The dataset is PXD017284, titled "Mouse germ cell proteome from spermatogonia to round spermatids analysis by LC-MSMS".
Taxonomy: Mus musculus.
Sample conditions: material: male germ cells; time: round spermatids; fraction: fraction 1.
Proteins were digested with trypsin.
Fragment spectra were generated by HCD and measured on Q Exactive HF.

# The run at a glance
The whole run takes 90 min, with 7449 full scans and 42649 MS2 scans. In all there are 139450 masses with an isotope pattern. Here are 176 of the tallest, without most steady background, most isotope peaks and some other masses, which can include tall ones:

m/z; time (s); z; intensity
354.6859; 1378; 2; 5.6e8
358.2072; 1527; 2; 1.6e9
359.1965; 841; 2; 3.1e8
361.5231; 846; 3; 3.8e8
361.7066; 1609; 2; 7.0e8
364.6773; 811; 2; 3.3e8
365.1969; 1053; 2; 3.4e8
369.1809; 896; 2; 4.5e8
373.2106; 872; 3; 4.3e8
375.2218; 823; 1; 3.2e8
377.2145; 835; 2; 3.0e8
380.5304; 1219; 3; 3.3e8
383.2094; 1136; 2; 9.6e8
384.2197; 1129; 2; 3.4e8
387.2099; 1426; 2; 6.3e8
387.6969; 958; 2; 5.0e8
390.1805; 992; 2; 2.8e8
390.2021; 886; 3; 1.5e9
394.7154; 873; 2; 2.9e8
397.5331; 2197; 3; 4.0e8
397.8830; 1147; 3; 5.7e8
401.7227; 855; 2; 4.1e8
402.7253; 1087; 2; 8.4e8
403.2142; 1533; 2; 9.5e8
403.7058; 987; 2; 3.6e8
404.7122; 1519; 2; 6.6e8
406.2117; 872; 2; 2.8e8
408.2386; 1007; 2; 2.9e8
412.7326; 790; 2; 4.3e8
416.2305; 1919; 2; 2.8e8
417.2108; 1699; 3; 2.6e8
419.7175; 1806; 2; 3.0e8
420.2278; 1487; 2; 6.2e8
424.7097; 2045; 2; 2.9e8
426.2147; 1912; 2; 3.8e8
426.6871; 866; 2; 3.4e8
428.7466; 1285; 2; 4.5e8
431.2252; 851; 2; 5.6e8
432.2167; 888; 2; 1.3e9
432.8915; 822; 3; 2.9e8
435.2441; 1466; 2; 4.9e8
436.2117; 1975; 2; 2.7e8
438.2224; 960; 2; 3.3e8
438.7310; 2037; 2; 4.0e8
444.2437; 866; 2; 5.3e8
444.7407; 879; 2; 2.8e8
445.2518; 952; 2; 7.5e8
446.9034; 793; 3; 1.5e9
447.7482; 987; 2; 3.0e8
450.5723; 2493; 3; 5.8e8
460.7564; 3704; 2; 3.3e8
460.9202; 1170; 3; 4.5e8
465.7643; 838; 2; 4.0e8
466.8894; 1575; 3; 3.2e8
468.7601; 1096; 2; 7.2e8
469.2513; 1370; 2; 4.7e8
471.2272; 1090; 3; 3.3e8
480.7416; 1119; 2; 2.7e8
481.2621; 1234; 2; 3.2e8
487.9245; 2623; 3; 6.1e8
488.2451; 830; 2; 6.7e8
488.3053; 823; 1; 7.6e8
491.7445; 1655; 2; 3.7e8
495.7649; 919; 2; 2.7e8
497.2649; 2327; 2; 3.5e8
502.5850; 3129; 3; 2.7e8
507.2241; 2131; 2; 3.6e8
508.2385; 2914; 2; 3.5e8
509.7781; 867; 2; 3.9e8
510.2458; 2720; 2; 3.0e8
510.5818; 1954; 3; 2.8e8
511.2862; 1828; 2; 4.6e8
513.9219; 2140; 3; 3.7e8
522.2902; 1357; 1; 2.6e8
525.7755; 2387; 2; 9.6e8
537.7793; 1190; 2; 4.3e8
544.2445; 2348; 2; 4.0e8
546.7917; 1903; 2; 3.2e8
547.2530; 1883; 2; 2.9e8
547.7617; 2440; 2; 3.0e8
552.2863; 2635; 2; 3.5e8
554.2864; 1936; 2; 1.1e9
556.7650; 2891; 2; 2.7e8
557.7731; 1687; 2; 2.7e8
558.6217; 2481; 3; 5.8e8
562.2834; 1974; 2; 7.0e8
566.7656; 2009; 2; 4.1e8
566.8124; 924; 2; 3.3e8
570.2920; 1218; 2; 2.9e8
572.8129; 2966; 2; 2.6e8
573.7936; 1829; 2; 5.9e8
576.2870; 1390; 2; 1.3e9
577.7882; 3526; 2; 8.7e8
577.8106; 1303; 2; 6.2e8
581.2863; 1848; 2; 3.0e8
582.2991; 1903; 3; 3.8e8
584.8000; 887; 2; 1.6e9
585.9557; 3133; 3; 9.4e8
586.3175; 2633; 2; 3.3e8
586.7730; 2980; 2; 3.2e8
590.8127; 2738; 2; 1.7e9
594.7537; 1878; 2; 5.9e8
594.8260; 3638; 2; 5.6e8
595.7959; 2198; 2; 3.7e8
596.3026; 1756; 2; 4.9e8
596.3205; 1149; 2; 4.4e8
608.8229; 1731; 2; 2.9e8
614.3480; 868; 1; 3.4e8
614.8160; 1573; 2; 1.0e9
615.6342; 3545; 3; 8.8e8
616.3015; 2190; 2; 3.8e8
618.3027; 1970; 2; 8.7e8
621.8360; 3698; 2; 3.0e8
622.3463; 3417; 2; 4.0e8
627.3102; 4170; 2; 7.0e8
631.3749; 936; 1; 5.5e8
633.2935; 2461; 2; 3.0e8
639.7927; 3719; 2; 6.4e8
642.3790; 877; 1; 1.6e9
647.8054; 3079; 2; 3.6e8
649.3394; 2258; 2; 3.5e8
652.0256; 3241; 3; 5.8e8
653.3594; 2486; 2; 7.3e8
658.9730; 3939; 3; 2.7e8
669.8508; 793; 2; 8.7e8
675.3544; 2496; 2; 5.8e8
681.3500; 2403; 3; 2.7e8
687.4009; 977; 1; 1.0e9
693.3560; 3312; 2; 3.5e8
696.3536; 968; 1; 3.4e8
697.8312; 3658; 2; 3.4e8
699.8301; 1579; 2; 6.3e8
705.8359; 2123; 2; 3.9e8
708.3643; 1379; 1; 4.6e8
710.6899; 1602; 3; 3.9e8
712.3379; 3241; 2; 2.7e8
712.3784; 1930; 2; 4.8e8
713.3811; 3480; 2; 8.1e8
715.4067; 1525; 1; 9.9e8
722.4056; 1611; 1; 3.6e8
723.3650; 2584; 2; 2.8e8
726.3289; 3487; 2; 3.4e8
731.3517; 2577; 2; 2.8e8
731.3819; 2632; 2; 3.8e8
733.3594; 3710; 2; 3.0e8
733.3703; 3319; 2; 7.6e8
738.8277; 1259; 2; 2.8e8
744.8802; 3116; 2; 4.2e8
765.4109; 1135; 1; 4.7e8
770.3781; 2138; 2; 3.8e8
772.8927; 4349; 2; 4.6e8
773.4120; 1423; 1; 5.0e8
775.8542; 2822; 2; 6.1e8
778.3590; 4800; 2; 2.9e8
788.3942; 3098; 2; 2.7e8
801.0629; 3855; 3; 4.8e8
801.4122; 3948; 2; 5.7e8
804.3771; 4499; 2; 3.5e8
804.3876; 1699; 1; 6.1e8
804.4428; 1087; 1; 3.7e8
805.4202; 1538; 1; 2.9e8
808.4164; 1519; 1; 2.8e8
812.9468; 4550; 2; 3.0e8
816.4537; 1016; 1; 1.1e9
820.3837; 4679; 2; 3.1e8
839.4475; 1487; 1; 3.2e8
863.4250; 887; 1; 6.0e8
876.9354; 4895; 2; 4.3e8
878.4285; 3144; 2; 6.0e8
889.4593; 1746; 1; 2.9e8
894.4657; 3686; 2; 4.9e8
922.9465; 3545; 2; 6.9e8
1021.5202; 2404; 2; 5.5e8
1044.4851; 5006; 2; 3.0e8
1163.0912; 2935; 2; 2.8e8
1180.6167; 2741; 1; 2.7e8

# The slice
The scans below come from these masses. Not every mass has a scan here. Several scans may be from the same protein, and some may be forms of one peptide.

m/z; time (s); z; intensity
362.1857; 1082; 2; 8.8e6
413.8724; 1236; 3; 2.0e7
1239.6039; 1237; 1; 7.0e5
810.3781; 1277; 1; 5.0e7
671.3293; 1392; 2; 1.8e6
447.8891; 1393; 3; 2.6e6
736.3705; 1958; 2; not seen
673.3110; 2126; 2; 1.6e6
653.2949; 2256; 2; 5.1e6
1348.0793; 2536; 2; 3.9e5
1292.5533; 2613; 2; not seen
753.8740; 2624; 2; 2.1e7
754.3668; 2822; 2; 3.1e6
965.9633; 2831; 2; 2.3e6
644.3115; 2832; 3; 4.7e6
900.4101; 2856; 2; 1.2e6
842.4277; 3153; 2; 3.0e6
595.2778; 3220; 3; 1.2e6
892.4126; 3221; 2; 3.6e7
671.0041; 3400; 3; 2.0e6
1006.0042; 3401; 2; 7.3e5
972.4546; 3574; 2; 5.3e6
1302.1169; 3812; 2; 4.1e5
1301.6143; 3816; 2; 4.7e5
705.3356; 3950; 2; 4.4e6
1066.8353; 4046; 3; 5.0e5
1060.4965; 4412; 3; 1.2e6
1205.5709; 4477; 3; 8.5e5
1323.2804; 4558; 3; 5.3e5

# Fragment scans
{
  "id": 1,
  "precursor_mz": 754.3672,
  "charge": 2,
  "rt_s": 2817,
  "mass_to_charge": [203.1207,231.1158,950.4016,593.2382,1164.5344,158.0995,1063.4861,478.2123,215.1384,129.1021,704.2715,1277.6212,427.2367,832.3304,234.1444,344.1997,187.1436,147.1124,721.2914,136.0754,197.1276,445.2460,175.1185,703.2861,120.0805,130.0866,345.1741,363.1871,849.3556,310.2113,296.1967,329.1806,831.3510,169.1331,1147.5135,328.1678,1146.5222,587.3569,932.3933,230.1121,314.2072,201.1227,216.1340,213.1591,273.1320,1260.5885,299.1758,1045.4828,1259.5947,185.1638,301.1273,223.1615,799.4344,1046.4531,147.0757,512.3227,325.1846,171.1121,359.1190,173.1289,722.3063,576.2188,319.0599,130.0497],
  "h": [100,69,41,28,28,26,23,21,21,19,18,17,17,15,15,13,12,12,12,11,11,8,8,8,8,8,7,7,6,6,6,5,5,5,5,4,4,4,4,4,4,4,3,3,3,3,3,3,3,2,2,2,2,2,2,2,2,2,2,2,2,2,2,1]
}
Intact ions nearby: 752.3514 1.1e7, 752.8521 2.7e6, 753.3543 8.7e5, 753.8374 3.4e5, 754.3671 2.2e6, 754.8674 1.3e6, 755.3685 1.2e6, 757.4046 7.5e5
What each peak is:
129.10 → y1-H2O+
130.09 → y1-NH3+
147.11 → y1+
185.16 → int. VL-CO
187.14 → int. LT-CO
197.13 → int. LT-H2O
203.12 → a2+
213.16 → int. VL
215.14 → int. LT
216.13 → y2-H2O+
230.11 → int. TQ
231.12 → b2+
234.14 → y2+
296.20 → int. VLT-H2O
314.21 → int. VLT
344.20 → b3+
345.17 → y3-H2O+
359.12 → int. QN[Deamidated]D
363.19 → y3+
427.24 → b4-H2O+
445.25 → b4+
478.21 → y4+
576.22 → y5-NH3+
593.24 → y5+
703.29 → y6-H2O+
704.27 → y6-NH3+
721.29 → y6+
831.35 → y7-H2O+
832.33 → y7-NH3+
849.36 → y7+
932.39 → y8-H2O+
950.40 → y8+
1045.48 → y9-H2O+
1046.45 → y9-NH3+
1063.49 → y9+
1146.52 → y10-H2O+
1147.51 → y10-NH3+
1164.53 → y10+
1260.59 → y11-NH3+
1277.62 → y11+
Peptide call: MVLTLTQQN[Deamidated]DESK
Confidence: 0.99

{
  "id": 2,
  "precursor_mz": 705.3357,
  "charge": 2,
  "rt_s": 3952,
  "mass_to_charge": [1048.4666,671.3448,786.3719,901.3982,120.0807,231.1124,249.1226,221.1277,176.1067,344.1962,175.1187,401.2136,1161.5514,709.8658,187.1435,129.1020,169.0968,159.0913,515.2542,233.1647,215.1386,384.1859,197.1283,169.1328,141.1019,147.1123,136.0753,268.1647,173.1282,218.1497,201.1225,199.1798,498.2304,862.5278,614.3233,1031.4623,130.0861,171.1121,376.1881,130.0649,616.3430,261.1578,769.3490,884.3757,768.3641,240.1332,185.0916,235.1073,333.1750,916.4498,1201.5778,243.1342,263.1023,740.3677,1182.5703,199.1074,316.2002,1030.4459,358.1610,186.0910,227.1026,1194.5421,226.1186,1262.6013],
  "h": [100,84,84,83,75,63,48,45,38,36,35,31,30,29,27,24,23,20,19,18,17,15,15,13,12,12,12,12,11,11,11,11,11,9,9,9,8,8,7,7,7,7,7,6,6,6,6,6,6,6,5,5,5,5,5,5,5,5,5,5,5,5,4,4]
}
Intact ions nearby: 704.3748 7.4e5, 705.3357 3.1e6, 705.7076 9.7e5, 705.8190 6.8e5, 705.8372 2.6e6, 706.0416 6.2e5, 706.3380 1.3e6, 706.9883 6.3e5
What each peak is:
120.08 → imm(F)
175.12 → y1+
187.14 → int. TI-CO
197.13 → int. TI-H2O
199.11 → int. PE-CO
215.14 → int. TI
221.13 → a2+
227.10 → int. PE
231.11 → b2-H2O+
233.16 → int. IF-CO
235.11 → int. FD-CO
249.12 → b2+
261.16 → int. IF
263.10 → int. FD
344.20 → b3-H2O+
376.19 → int. IFD
384.19 → y3-NH3+
401.21 → y3+
498.23 → y4-NH3+
515.25 → y4+
614.32 → y5+
671.34 → y6+
768.36 → y7-H2O+
769.35 → y7-NH3+
786.37 → y7+
884.38 → y8-NH3+
901.40 → y8+
1048.47 → y9+
1161.55 → y10+
1262.60 → y11+
Peptide call: FTIFDN[Deamidated]GVNPER
Confidence: 0.99

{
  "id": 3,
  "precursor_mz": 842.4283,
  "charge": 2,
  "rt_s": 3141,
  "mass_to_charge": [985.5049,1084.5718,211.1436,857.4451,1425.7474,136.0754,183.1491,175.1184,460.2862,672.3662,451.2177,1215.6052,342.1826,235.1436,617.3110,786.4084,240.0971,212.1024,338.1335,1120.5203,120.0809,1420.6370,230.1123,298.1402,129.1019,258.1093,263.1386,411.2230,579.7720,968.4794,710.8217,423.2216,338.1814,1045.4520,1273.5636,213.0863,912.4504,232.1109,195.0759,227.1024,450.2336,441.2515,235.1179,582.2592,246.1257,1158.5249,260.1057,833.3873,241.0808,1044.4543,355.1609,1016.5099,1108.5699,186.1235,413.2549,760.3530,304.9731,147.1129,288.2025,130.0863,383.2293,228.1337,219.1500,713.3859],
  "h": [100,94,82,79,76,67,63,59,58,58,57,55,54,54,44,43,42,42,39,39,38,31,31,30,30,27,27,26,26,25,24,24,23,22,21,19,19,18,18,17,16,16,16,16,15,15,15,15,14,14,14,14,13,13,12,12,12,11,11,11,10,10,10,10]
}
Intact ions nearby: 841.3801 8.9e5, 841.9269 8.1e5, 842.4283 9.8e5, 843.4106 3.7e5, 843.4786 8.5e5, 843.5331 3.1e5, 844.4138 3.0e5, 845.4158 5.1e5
What each peak is:
175.12 → y1+
183.15 → int. PL-CO
211.14 → int. PL
212.10 → int. NP
213.09 → int. PD
227.10 → int. EP
228.13 → int. VQ
230.11 → a2+
240.10 → b2-H2O+
241.08 → b2-NH3+
258.11 → b2+
288.20 → y2+
338.13 → b3-NH3+
342.18 → int. PLM
355.16 → b3+
441.25 → int. PLMV
450.23 → b4-H2O+
451.22 → b4-NH3+
460.29 → y4+
582.26 → b5-NH3+
672.37 → y6+
786.41 → y7+
857.45 → y8+
968.48 → y9-NH3+
985.50 → y9+
1084.57 → y10+
1215.61 → y11+
1425.75 → y13+
Peptide call: QEPLMVQANPDATLR picked at isotope +1
Confidence: 0.99

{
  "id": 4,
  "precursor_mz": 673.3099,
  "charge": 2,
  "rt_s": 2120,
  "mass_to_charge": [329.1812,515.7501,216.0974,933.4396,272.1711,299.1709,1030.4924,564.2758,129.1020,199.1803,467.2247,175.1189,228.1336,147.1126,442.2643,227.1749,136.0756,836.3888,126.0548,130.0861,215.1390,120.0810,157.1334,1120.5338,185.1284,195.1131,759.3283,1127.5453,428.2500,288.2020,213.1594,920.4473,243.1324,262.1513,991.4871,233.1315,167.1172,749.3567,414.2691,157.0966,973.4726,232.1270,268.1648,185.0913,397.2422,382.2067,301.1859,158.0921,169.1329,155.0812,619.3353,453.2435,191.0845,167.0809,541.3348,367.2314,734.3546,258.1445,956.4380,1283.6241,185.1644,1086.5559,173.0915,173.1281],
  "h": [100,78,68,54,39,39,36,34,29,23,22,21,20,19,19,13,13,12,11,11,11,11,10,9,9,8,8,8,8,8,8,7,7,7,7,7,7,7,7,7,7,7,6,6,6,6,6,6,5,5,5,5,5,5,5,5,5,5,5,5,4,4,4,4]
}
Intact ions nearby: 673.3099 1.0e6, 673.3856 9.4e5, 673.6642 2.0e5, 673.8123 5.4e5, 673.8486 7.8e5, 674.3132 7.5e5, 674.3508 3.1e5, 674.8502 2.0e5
What each peak is:
120.08 → imm(F)
158.09 → y1-NH3+
175.12 → y1+
191.08 → a2+
272.17 → y2+
467.22 → y8++
515.75 → y9++
564.28 → y10++
749.36 → y6+
836.39 → y7+
933.44 → y8+
1030.49 → y9+
1127.55 → y10+
Peptide call: MSPPPSSFNEPR
Confidence: 0.99

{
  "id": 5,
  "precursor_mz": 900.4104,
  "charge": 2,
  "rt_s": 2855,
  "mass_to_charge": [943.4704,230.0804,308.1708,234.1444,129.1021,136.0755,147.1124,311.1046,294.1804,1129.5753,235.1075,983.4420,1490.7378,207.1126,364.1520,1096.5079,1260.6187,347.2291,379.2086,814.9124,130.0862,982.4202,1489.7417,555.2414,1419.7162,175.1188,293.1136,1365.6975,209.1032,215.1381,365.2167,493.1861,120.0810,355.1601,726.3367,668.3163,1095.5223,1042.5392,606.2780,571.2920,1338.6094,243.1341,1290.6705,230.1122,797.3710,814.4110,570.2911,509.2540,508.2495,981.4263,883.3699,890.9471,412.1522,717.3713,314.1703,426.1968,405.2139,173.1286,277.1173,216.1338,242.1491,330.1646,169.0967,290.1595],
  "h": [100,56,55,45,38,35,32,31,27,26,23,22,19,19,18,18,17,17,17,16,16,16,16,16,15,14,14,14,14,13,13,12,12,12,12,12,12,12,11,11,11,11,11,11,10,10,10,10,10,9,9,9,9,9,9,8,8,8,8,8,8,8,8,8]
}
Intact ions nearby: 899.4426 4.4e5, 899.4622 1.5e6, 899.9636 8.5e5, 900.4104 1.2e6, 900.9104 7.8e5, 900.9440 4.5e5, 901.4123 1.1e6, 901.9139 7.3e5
What each peak is:
129.10 → y1-H2O+
130.09 → y1-NH3+
136.08 → imm(Y)
147.11 → y1+
311.10 → b2+
314.17 → int. AEL
355.16 → int. PEQ
412.15 → b3+
426.20 → int. PEQA
555.24 → int. PEQAE
717.37 → y6+
943.47 → y8+
1042.54 → y9+
1129.58 → y10+
1260.62 → y11+
Peptide call: YM[Oxidation]TQMSVPEQAELEK
Confidence: 0.99

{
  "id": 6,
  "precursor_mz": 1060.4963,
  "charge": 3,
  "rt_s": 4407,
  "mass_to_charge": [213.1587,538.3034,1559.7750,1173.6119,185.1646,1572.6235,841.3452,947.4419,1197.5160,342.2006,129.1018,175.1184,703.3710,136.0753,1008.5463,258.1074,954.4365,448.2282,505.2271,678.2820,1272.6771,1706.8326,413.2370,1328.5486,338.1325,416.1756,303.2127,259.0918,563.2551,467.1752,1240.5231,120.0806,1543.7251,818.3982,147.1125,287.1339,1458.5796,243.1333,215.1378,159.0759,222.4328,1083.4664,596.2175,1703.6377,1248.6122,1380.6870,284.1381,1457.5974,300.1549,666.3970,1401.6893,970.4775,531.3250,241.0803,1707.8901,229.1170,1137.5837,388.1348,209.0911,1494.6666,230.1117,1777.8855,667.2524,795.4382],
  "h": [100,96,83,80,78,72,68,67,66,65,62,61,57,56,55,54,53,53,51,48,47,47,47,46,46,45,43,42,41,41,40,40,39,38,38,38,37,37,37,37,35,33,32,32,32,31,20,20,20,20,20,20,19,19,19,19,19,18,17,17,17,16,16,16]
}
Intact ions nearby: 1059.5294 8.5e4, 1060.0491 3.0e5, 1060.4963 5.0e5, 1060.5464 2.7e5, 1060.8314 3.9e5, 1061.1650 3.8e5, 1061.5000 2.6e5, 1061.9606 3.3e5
What each peak is:
120.08 → imm(F)
129.10 → y1-H2O+
136.08 → imm(Y)
147.11 → y1+
209.09 → b2+
338.13 → b3+
388.13 → int. EEE
416.18 → int. AENT
467.18 → b4+
538.30 → y4+
596.22 → b5+
666.40 → y5+
667.25 → b6+
795.44 → y6+
970.48 → y16++
1008.55 → y9+
1137.58 → y10+
1240.52 → b11+
1248.61 → y11-NH3+
1380.69 → y12+
1543.73 → y13+
Peptide call: [Gln->pyro-Glu]-QPEEEAENTKTPWLYDQEGGVEKPFFK
Confidence: 0.99

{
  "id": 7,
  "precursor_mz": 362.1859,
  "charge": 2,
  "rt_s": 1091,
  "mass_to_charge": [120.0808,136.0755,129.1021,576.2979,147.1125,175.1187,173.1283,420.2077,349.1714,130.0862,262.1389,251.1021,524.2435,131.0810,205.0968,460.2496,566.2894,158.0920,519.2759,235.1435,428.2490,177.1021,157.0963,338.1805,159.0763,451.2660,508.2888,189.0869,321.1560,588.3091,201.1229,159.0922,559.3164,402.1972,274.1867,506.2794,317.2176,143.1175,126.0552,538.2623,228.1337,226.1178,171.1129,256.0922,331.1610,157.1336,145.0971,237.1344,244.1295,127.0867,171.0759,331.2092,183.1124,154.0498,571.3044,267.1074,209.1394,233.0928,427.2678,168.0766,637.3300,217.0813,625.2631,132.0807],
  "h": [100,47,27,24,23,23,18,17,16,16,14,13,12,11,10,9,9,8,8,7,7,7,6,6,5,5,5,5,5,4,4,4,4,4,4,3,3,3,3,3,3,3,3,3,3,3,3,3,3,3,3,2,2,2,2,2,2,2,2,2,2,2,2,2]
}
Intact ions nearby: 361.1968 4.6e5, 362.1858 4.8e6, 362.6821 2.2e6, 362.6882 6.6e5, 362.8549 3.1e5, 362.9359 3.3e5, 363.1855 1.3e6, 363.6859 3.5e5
What each peak is:
120.08 → imm(F)
129.10 → y1-H2O+
130.09 → y1-NH3+
131.08 → int. AS-CO
143.12 → int. VA-CO
147.11 → y1+
157.10 → int. GV
159.08 → int. AS
171.11 → int. VA
177.10 → a2+
205.10 → b2+
228.13 → int. GVA
244.13 → y2-H2O+
262.14 → y2+
331.16 → y3-H2O+
349.17 → y3+
402.20 → y4-H2O+
420.21 → y4+
519.28 → y5+
576.30 → y6+
Peptide call: FGVASDK
Confidence: 0.99

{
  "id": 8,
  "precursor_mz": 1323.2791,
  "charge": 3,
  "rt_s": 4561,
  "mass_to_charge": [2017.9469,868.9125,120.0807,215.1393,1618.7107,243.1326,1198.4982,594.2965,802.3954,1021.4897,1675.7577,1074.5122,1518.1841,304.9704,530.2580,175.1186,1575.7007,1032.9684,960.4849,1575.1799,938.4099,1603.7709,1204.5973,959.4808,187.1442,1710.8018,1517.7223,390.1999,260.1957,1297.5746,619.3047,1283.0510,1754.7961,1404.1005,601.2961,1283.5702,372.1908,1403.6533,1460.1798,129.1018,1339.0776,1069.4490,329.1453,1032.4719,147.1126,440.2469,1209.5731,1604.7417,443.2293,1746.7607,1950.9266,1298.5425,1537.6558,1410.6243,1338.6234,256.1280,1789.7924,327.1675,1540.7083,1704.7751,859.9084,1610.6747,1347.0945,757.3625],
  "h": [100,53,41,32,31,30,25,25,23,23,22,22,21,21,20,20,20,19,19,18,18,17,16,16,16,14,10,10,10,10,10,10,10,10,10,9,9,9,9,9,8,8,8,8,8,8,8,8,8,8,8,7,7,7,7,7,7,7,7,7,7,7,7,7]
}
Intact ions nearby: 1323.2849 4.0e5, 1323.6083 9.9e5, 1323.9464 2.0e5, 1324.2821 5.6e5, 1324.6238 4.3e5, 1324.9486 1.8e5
What each peak is:
120.08 → imm(F)
175.12 → y1+
215.14 → a2+
243.13 → b2+
372.19 → b3-H2O+
390.20 → b3+
443.23 → b4-H2O+
530.26 → b5-H2O+
594.30 → y11-NH3++
601.30 → b6-H2O+
619.30 → b6+
802.40 → y15++
859.91 → y16++
1032.47 → y19++
1032.97 → y19++ 13C
1204.60 → y11+
1283.05 → y23++
1347.09 → y24++
1403.65 → y25++
1460.18 → y26++
1517.72 → b14+
1575.18 → y28++
1603.77 → y15+
1618.71 → y29++
1710.80 → y31++
1789.79 → y33++
Peptide call: ELFASALSN[Deamidated]DLLQNC[Carbamidomethyl]QVSEEDGRGEPAMESSQIVSR
Confidence: 0.70

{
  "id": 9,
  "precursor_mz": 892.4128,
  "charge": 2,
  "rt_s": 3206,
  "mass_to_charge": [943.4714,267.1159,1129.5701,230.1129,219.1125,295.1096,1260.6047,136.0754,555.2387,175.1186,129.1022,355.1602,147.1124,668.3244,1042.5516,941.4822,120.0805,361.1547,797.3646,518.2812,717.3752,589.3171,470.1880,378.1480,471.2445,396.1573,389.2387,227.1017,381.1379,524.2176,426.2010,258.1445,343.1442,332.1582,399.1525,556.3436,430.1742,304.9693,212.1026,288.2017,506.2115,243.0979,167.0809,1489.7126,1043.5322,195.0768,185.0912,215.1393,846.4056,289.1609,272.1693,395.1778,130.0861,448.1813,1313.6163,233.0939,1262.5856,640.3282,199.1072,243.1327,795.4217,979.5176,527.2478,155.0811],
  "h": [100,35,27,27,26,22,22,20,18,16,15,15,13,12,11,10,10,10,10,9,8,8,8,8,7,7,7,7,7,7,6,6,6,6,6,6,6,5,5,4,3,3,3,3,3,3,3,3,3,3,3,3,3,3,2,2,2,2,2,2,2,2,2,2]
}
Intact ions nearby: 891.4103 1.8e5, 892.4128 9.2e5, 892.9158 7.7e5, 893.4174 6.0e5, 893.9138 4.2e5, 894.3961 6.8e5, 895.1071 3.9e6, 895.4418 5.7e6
Against scan 5, the neutral mass is about 16.00 Da lighter. Shared peaks include scan 5's y1+, y6+, y8+, y10+ and y11+. Shifted by that mass: that scan's b2+ to 295.11, b3+ to 396.16.
What each peak is:
129.10 → y1-H2O+
130.09 → y1-NH3+
136.08 → imm(Y)
147.11 → y1+
199.11 → int. PE-CO
212.10 → int. TQ-H2O
215.14 → int. EL-CO
227.10 → int. PE
230.11 → int. TQ
233.09 → int. MT
243.13 → int. EL
258.14 → y2-H2O+
267.12 → a2+
295.11 → b2+
343.14 → int. MTQ-H2O
355.16 → int. PEQ
361.15 → int. MTQ
378.15 → b3-H2O+
389.24 → y3+
396.16 → b3+
448.18 → int. TQMS
518.28 → y4+
524.22 → b4+
555.24 → int. PEQAE
589.32 → y5+
668.32 → int. PEQAEL
717.38 → y6+
943.47 → y8+
1129.57 → y10+
1260.60 → y11+
1489.71 → y13+
Peptide call: YMTQMSVPEQAELEK
Confidence: 0.99

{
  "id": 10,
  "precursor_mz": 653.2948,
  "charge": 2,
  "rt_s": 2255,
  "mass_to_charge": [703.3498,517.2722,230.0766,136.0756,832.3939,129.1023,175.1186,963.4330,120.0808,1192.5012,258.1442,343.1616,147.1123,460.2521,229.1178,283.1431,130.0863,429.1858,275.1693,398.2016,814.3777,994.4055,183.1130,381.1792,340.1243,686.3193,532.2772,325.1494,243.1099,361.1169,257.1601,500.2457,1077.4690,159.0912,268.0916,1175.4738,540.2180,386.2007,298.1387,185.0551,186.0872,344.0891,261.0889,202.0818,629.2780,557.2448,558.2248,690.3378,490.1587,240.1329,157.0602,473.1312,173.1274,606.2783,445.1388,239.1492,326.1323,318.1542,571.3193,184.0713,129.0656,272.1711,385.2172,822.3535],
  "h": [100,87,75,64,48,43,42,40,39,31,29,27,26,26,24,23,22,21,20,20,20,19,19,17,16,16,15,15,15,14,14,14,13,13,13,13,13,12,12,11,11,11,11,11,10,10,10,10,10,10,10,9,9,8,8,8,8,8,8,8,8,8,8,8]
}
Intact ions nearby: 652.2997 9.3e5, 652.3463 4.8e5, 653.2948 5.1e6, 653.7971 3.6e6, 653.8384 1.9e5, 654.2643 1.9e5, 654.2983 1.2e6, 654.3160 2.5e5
What each peak is:
129.10 → y1-H2O+
130.09 → y1-NH3+
147.11 → y1+
159.09 → imm(W)
186.09 → int. GQ
202.08 → int. N[Deamidated]N-CO
229.12 → b2+
230.08 → int. N[Deamidated]N
243.11 → int. GGQ
257.16 → y2-H2O+
258.14 → y2-NH3+
261.09 → int. ME
275.17 → y2+
325.15 → b3-H2O+
326.13 → b3-NH3+
343.16 → b3+
361.12 → int. N[Deamidated]NM
385.22 → y3-H2O+
386.20 → y3-NH3+
429.19 → int. WGGQ
460.25 → y4+
490.16 → int. N[Deamidated]NME
500.25 → y5-NH3+
517.27 → y5+
686.32 → y6-NH3+
703.35 → y6+
814.38 → y7-H2O+
832.39 → y7+
963.43 → y8+
1077.47 → y9+
1175.47 → y10-NH3+
1192.50 → y10+
Peptide call: LN[Deamidated]NMEWGGQQK
Confidence: 0.99

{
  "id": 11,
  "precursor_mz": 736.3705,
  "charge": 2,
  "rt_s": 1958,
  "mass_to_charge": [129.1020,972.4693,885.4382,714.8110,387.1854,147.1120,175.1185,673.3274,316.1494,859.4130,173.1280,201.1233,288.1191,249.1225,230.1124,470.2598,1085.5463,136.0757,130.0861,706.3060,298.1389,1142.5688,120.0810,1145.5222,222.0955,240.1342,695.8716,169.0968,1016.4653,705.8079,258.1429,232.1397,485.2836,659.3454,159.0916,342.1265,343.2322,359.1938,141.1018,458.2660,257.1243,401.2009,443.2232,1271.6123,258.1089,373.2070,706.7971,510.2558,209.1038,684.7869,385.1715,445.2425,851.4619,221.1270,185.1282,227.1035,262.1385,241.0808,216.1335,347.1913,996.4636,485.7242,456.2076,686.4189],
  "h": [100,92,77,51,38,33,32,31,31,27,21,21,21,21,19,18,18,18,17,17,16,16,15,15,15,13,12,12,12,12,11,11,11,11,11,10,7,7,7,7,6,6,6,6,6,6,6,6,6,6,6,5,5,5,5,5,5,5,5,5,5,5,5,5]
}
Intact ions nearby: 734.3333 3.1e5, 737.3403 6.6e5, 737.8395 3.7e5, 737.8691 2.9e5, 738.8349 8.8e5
What each peak is:
173.13 → a2+
175.12 → y1+
201.12 → b2+
232.14 → y2+
288.12 → int. TN[Deamidated]A
298.14 → b3-H2O+
316.15 → b3+
359.19 → a4+
387.19 → b4+
401.20 → int. TN[Deamidated]AI
443.22 → y9++
485.28 → y5+
659.35 → y7+
885.44 → y9+
972.47 → y10+
1085.55 → y11+
1271.61 → y13+
Peptide call: VTN[Deamidated]AISPESSPGVGR
Confidence: 0.99

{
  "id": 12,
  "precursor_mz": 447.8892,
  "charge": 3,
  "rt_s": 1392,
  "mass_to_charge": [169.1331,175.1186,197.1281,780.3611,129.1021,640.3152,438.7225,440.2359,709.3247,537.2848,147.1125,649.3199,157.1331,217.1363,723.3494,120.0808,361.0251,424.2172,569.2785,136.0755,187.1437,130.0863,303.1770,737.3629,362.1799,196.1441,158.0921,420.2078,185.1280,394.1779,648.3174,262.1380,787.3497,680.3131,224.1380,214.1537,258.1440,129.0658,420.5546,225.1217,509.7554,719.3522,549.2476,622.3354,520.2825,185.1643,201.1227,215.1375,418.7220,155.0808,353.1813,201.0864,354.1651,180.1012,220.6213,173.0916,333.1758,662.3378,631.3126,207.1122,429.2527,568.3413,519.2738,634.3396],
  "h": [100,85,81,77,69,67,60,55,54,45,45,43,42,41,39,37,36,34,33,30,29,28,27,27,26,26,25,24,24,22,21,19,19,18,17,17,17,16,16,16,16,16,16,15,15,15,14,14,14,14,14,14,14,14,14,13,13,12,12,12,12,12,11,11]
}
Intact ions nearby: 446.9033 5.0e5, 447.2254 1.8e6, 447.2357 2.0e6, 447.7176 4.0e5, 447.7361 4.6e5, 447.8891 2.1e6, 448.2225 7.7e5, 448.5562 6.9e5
What each peak is:
158.09 → y1-NH3+
175.12 → y1+
214.15 → a2+
220.62 → y3++
224.14 → b2-H2O+
225.12 → b2-NH3+
303.18 → y2+
353.18 → b3-H2O+
354.17 → b3-NH3+
362.18 → y6-CH4SO++
394.18 → y6++
424.22 → b4-H2O+
440.24 → y3+
569.28 → y4+
640.32 → y5+
723.35 → y6-CH4SO+
787.35 → y6+
Peptide call: QLEALM[Oxidation]AEHQR
Confidence: 0.99
Probable co-eluting peptide: LMEVSADK (2+, m/z 446.72): y1+ 147.11, y2+ 262.14, y3+ 333.18, y4+ 420.21, y5+ 519.27, b6+ 631.31, y6+ 648.32

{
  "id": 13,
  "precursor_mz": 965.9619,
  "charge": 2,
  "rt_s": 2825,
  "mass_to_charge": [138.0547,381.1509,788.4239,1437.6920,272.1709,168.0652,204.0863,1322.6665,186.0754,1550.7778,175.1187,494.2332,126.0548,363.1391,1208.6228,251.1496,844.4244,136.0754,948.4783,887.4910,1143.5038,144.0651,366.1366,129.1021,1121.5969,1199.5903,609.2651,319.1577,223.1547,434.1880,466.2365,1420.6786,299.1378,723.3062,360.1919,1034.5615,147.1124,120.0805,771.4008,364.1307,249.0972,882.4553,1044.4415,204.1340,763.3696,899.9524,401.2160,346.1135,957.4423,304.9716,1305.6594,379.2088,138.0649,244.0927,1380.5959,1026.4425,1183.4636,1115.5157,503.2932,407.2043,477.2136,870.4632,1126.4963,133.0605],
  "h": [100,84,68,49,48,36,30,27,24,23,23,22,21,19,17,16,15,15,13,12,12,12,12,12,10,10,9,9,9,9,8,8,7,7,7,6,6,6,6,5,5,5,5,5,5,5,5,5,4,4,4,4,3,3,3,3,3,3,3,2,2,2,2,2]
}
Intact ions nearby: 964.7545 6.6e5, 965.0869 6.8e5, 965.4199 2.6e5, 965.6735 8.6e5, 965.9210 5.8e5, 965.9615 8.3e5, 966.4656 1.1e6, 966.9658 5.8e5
What each peak is:
120.08 → imm(F)
175.12 → y1+
223.15 → int. HL-CO
244.09 → b2+
251.15 → int. HL
363.14 → b3-H2O+
379.21 → int. QHL
381.15 → b3+
466.24 → a4+
477.21 → b4-NH3+
494.23 → b4+
503.29 → y4+
609.27 → b5+
723.31 → b6+
771.40 → y7-NH3+
788.42 → y7+
844.42 → y15++
870.46 → y8-NH3+
887.49 → y8+
957.44 → precursor-NH3++
1034.56 → y9+
1044.44 → b9+
1115.52 → a10+
1121.60 → y10+
1143.50 → b10+
1208.62 → y11+
1322.67 → y12+
1420.68 → y13-NH3+
1437.69 → y13+
1550.78 → y14+
Peptide call: DQHLN[Deamidated]NSSFVPSTSLQR
Confidence: 0.99

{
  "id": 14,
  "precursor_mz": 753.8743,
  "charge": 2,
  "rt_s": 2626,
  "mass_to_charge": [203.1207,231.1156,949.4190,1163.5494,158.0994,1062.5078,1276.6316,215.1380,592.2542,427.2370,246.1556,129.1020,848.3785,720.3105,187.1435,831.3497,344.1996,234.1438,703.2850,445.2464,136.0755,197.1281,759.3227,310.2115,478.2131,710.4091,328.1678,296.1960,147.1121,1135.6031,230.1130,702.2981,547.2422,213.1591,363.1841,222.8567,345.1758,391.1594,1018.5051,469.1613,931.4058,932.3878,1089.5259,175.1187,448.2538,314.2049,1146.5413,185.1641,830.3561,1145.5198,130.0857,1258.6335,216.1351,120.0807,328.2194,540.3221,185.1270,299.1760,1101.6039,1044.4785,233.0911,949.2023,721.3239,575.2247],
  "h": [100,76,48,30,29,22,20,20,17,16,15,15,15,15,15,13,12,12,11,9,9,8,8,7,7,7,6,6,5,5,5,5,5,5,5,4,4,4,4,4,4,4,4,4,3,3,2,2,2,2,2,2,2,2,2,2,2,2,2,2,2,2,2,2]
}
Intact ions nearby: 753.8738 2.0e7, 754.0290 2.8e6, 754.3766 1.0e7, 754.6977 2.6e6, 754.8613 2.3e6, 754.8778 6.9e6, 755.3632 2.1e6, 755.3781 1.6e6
Compared with scan 1, this peptide measures about 0.99 Da lighter. The peaks in common include scan 1's b2+, b3+, b4+, y1+, y2+, y3+ and y4+. Shifted by that mass: scan 1's y5+ to 592.25, y6+ to 720.31, y7+ to 848.38, y8+ to 949.42, y9+ to 1062.51.
What each peak is:
129.10 → y1-H2O+
130.09 → y1-NH3+
147.11 → y1+
185.16 → int. VL-CO
187.14 → int. LT-CO
197.13 → int. LT-H2O
203.12 → a2+
213.16 → int. VL
215.14 → int. LT
216.14 → y2-H2O+
230.11 → int. TQ
231.12 → b2+
234.14 → y2+
296.20 → int. VLT-H2O
310.21 → int. LTL-H2O
314.20 → int. VLT
328.22 → int. LTL
344.20 → b3+
345.18 → y3-H2O+
363.18 → y3+
427.24 → b4-H2O+
445.25 → b4+
478.21 → y4+
540.32 → b5-H2O+
575.22 → y5-NH3+
592.25 → y5+
702.30 → y6-H2O+
703.29 → y6-NH3+
720.31 → y6+
830.36 → y7-H2O+
831.35 → y7-NH3+
848.38 → y7+
931.41 → y8-H2O+
932.39 → y8-NH3+
949.42 → y8+
1062.51 → y9+
1163.55 → y10+
1258.63 → y11-H2O+
1276.63 → y11+
Peptide call: MVLTLTQQNDESK
Confidence: 0.99

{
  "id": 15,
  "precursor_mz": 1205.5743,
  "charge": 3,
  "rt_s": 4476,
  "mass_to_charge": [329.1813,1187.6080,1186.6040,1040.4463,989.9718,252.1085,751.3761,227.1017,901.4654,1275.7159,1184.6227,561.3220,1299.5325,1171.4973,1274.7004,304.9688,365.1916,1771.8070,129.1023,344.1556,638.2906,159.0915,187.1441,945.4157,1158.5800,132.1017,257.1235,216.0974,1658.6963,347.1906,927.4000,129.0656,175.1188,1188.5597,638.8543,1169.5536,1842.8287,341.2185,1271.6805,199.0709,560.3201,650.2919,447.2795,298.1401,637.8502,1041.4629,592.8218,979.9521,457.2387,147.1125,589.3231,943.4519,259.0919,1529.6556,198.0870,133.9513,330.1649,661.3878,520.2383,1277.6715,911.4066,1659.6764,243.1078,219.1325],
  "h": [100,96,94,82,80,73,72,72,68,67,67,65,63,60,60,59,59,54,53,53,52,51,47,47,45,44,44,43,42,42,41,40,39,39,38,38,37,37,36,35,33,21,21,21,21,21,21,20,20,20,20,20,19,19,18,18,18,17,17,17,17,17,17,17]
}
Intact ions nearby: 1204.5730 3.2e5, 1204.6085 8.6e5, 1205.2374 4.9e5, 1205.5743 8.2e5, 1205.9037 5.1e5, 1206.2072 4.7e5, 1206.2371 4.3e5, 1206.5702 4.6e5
What each peak is:
132.10 → y1+
219.13 → y2+
243.11 → int. AGN
252.11 → b2+
257.12 → int. GAQ
329.18 → y3-H2O+
330.16 → y3-NH3+
344.16 → int. GAQS
347.19 → y3+
365.19 → b3+
457.24 → y5-H2O+
638.29 → b6+
751.38 → b7+
901.47 → y9+
911.41 → b8+
1040.45 → b9+
1158.58 → y11+
1171.50 → b10+
1271.68 → y12+
1299.53 → b11+
1529.66 → b13+
1658.70 → b14+
1842.83 → b16+
Peptide call: NHLSGEIC[Carbamidomethyl]EMQTEELAGNSQILKEPETVGAQSI picked at isotope +2
Confidence: 0.98

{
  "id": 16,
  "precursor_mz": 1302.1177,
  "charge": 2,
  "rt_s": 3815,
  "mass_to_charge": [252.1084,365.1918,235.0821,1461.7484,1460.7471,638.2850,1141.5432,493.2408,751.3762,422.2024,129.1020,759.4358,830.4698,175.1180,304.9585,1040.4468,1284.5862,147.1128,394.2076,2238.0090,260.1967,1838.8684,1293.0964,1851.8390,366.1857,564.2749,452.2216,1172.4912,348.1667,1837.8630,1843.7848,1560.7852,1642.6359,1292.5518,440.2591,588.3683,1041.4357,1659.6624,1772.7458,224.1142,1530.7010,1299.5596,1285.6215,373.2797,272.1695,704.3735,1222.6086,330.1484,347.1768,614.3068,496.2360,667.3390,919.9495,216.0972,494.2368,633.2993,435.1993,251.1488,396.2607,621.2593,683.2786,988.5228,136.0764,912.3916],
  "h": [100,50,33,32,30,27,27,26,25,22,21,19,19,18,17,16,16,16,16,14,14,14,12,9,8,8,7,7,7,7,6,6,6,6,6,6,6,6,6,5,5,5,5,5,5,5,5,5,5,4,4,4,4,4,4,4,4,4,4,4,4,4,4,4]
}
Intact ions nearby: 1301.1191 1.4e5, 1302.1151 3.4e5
What each peak is:
129.10 → y1-H2O+
147.11 → y1+
216.10 → int. SQ
224.11 → a2+
235.08 → b2-NH3+
251.15 → int. HL
252.11 → b2+
260.20 → y2+
347.18 → b3-H2O+
348.17 → b3-NH3+
365.19 → b3+
373.28 → y3+
435.20 → b4-NH3+
452.22 → b4+
588.37 → y5+
621.26 → b6-NH3+
638.29 → b6+
751.38 → b7+
759.44 → y7+
830.47 → y8+
1040.45 → b9+
1293.10 → precursor-NH3++
1642.64 → b14-NH3+
1659.66 → b14+
1772.75 → b15+
1843.78 → b16+
1851.84 → y16+
2238.01 → y20+
Peptide call: NHLSGEIC[Carbamidomethyl]EMQ[Deamidated]TEELAGNSQILK picked at isotope +1
Confidence: 0.90

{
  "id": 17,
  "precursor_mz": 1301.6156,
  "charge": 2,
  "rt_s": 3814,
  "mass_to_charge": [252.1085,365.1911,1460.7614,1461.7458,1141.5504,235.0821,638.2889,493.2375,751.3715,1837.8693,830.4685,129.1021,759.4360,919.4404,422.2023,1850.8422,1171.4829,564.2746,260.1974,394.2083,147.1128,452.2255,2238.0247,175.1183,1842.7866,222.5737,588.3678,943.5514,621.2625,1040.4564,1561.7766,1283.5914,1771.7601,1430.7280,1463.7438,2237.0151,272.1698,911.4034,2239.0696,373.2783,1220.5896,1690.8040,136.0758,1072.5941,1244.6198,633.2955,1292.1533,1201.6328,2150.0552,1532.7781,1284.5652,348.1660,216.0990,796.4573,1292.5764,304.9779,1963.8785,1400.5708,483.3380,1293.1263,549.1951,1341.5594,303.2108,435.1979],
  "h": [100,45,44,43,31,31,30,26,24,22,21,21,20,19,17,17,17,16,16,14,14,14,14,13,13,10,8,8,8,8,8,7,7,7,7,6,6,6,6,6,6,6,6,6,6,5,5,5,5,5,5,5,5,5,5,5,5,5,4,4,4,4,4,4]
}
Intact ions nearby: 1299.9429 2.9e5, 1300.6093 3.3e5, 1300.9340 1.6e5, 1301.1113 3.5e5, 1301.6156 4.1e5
What each peak is:
129.10 → y1-H2O+
147.11 → y1+
216.10 → int. SQ
235.08 → b2-NH3+
252.11 → b2+
260.20 → y2+
348.17 → b3-NH3+
365.19 → b3+
373.28 → y3+
435.20 → b4-NH3+
452.23 → b4+
588.37 → y5+
621.26 → b6-NH3+
638.29 → b6+
751.37 → b7+
759.44 → y7+
830.47 → y8+
911.40 → b8+
943.55 → y9+
1040.46 → b9+
1072.59 → y10+
1171.48 → b10+
1201.63 → y11+
1292.58 → precursor-NH3++
1400.57 → b12+
1430.73 → y13+
1561.78 → y14+
1690.80 → y15+
1771.76 → b15+
1842.79 → b16+
1850.84 → y16+
2237.02 → y20+
2238.02 → y20+ 13C
Peptide call: NHLSGEIC[Carbamidomethyl]EMQTEELAGNSQILK picked at isotope +1
Confidence: 0.99

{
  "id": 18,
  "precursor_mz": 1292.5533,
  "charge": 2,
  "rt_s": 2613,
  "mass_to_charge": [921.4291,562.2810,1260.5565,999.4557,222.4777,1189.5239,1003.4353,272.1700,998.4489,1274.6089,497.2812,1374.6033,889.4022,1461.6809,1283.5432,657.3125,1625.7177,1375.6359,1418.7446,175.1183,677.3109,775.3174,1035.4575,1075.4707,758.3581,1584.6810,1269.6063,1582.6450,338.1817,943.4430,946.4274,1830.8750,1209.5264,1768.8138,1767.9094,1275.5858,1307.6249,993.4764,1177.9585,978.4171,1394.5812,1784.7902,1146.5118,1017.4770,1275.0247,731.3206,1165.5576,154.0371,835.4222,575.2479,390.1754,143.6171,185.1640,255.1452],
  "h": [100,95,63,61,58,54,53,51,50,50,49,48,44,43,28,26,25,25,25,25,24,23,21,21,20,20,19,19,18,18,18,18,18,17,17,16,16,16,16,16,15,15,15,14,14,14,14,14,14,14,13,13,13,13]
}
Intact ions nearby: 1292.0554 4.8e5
What each peak is:
175.12 → y1+
185.16 → a2+
255.15 → y2-NH3+
272.17 → y2+
497.28 → y4+
657.31 → y5+
758.36 → y6+
889.40 → y7+
978.42 → y17++
1003.44 → y8+
1189.52 → y9+
1209.53 → b12+
1260.56 → y10+
1283.54 → precursor-NH3++
1374.60 → y11+
1394.58 → b14+
1625.72 → y13+
Peptide call: VLQGDDGDASNHNAWNMTC[Carbamidomethyl]PQPR picked at isotope +1
Confidence: 0.99

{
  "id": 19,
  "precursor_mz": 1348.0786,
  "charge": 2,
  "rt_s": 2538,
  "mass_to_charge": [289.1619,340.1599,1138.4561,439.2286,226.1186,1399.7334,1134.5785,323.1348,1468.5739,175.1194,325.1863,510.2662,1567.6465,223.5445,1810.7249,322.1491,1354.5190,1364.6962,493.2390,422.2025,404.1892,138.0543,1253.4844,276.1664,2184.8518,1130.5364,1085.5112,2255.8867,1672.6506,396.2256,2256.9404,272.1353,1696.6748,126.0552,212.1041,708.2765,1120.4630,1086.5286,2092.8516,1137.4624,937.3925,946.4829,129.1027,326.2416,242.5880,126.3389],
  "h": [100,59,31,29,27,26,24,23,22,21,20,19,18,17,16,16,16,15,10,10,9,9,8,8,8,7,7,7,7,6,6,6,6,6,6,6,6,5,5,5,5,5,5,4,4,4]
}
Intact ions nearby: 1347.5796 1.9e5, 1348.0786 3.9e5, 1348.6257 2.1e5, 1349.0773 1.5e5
What each peak is:
175.12 → y1+
212.10 → b2+
226.12 → int. PQ
272.14 → y2-NH3+
289.16 → y2+
322.15 → b3-H2O+
323.13 → b3-NH3+
325.19 → int. PQV
340.16 → b3+
396.23 → int. PQVA
404.19 → y3+
422.20 → b4-NH3+
439.23 → b4+
493.24 → b5-NH3+
510.27 → b5+
708.28 → y6+
937.39 → y8+
1120.46 → y10-H2O+
1138.46 → y10+
Peptide call: NPQVASTWNEVNTNSNTQC[Carbamidomethyl]GSN[Deamidated]NR picked at isotope +2
Confidence: 0.90

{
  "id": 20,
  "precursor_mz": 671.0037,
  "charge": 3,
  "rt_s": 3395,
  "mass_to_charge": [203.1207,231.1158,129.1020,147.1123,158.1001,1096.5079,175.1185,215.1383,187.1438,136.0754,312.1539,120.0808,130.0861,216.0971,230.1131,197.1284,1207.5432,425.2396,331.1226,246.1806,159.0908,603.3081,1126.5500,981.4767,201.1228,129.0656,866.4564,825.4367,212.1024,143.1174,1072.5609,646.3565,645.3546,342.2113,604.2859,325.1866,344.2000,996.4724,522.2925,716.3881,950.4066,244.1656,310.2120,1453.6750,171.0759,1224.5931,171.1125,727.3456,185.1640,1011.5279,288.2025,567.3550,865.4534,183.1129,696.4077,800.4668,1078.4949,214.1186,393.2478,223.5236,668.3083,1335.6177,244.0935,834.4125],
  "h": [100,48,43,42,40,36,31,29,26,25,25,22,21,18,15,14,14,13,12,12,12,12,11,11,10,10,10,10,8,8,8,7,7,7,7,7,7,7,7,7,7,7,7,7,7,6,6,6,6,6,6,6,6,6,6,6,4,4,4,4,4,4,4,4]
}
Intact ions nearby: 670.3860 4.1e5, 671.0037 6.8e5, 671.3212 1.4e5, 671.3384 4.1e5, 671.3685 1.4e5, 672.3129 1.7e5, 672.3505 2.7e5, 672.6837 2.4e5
Relative to scan 1, the neutral mass is about 503.27 Da heavier. The peaks in common include that scan's b2+, b3+ and y1+. Moved by the same mass: that scan's y3+ to 866.46 (y7+ here), y4+ to 981.48 (y8+ here), y5+ to 1096.51 (y9+ here), y8+ to 1453.68 (y12+ here).
What each peak is:
120.08 → imm(F)
129.10 → y1-H2O+
130.09 → y1-NH3+
147.11 → y1+
187.14 → int. LT-CO
197.13 → y3++
203.12 → a2+
212.10 → int. TQ-H2O
215.14 → int. LT
216.10 → int. QN[Deamidated]-CO
230.11 → int. TQ
231.12 → b2+
244.09 → int. QN[Deamidated]
246.18 → y2+
344.20 → b3+
393.25 → y3+
522.29 → y4+
604.29 → y10-NH3++
668.31 → y11-NH3++
727.35 → y12++
834.41 → y14++
866.46 → y7+
981.48 → y8+
1078.49 → y9-H2O+
1096.51 → y9+
1207.54 → y10-NH3+
1335.62 → y11-NH3+
1453.68 → y12+
Peptide call: MVLTLTQQN[Deamidated]DESKEFVK
Confidence: 0.99

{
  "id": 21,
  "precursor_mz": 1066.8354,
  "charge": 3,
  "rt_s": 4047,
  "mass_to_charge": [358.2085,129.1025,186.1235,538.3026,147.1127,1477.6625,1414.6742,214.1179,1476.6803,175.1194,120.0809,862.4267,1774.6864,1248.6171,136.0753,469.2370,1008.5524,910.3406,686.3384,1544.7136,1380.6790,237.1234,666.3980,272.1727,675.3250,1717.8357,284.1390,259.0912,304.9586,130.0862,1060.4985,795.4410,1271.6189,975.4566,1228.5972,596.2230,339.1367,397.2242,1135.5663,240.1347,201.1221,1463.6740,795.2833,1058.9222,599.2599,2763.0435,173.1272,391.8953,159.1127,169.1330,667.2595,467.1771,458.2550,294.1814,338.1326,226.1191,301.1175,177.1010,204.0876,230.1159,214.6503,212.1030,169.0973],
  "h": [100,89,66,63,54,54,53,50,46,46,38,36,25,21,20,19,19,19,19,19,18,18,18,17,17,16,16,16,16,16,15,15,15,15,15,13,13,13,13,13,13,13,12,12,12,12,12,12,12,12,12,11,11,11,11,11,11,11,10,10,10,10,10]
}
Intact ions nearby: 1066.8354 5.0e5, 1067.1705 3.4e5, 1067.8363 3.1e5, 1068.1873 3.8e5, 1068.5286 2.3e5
What each peak is:
120.08 → imm(F)
129.10 → y1-H2O+
130.09 → y1-NH3+
136.08 → imm(Y)
147.11 → y1+
214.12 → int. GGV
226.12 → b2+
294.18 → y2+
338.13 → b3-NH3+
397.22 → int. PWL
467.18 → b4-NH3+
538.30 → y4+
596.22 → b5-NH3+
666.40 → y5+
667.26 → b6-NH3+
795.44 → y6+
910.34 → b8-H2O+
1008.55 → y9+
1060.50 → precursor-H2O+++
1248.62 → y11-NH3+
1380.68 → y12+
Peptide call: QPEEEAEN[Deamidated]TKTPWLYDQEGGVEKPFFK picked at isotope +1
Confidence: 0.60
Also possible: QPEEEAENTKTPWLYDQEGGVEKPFFK picked at isotope +2 (0.20); Q[Deamidated]PEEEAENTKTPWLYDQEGGVEKPFFK picked at isotope +1 (0.10)

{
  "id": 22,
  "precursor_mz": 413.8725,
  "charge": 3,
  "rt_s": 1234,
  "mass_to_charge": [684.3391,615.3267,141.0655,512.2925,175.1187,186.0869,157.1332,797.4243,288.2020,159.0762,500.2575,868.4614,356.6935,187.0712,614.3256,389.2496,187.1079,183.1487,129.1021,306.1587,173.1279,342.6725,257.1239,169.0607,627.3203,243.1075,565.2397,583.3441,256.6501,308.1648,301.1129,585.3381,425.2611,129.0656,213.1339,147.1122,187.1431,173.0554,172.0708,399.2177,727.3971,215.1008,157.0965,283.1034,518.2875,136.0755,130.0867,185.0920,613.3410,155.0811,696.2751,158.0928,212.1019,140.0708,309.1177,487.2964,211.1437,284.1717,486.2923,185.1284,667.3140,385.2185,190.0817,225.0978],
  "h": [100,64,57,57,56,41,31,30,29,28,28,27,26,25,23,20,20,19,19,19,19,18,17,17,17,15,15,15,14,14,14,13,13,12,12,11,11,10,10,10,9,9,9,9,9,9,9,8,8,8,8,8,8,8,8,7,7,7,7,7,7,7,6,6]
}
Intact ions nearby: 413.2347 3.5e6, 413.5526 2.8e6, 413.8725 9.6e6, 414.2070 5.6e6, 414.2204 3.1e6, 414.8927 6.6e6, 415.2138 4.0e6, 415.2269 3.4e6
What each peak is:
158.09 → y1-NH3+
159.08 → a2+
169.06 → b2-H2O+
175.12 → y1+
187.07 → b2+
213.13 → y3++
256.65 → y4++
257.12 → int. GQA
288.20 → y2+
301.11 → int. DGQ
342.67 → y6++
399.22 → y7++
425.26 → y3+
512.29 → y4+
627.32 → y5+
667.31 → y6-NH3+
684.34 → y6+
797.42 → y7+
868.46 → y8+
Peptide call: ADGQALGDSHLR
Confidence: 0.99

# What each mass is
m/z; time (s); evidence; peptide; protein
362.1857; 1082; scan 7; FGVASDK; Pcm1
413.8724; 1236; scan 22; ADGQALGDSHLR; Raver1
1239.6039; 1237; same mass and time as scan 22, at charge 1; ADGQALGDSHLR; Raver1
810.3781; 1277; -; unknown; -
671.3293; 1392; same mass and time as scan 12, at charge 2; QLEALM[Oxidation]AEHQR; Pcm1
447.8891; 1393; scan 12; QLEALM[Oxidation]AEHQR; Pcm1
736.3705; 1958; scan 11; VTN[Deamidated]AISPESSPGVGR; Pcm1
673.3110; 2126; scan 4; MSPPPSSFNEPR; Raver1
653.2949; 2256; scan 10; LN[Deamidated]NMEWGGQQK; Pcm1
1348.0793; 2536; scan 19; NPQVASTWNEVNTNSNTQC[Carbamidomethyl]GSN[Deamidated]NR picked at isotope +2; Pcm1
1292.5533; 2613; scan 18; VLQGDDGDASNHNAWNMTC[Carbamidomethyl]PQPR picked at isotope +1; Tulp2
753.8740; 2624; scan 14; MVLTLTQQNDESK; Pcm1
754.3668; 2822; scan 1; MVLTLTQQN[Deamidated]DESK; Pcm1
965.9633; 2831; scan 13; DQHLN[Deamidated]NSSFVPSTSLQR; Pcm1
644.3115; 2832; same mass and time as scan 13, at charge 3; DQHLN[Deamidated]NSSFVPSTSLQR; Pcm1
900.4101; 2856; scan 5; YM[Oxidation]TQMSVPEQAELEK; Pcm1
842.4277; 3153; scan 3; QEPLMVQANPDATLR picked at isotope +1; Tulp2
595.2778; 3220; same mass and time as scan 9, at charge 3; YMTQMSVPEQAELEK; Pcm1
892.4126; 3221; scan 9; YMTQMSVPEQAELEK; Pcm1
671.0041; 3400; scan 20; MVLTLTQQN[Deamidated]DESKEFVK; Pcm1
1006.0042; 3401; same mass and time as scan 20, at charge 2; MVLTLTQQN[Deamidated]DESKEFVK; Pcm1
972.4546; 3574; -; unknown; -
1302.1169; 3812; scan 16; NHLSGEIC[Carbamidomethyl]EMQ[Deamidated]TEELAGNSQILK picked at isotope +1; Pcm1
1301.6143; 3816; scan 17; NHLSGEIC[Carbamidomethyl]EMQTEELAGNSQILK picked at isotope +1; Pcm1
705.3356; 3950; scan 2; FTIFDN[Deamidated]GVNPER; Tulp2
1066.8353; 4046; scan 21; QPEEEAEN[Deamidated]TKTPWLYDQEGGVEKPFFK picked at isotope +1 (uncertain); Pcm1
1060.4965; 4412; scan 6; [Gln->pyro-Glu]-QPEEEAENTKTPWLYDQEGGVEKPFFK; Pcm1
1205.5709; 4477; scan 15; NHLSGEIC[Carbamidomethyl]EMQTEELAGNSQILKEPETVGAQSI picked at isotope +2; Pcm1
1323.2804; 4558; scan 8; ELFASALSN[Deamidated]DLLQNC[Carbamidomethyl]QVSEEDGRGEPAMESSQIVSR (uncertain); Pcm1, if the peptide is right

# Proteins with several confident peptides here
- Scans 1, 5, 6, 7, 9, 10, 11, 12, 13, 14, 15, 16, 17, 19, 20 and 21: 12 peptides of Pericentriolar material 1 protein (Pcm1, Q9R0L6). These scans cover residues 29-39, 52-58, 60-74, 88-102, 422-438, 555-578, 840-850, 1196-1222, 1625-1641 and 1993-2025 of its 2025 residues. Scan 8 may belong here too.
- Scans 2, 3 and 18: 3 peptides of Tubby-related protein 2 (Tulp2, P46686). These scans cover residues 53-67, 276-298 and 398-409 of its 562 residues.
- Scans 4 and 22: 2 peptides of Ribonucleoprotein PTB-binding 1 (Raver1, Q9CW46). These scans cover residues 282-293 and 625-636 of its 748 residues.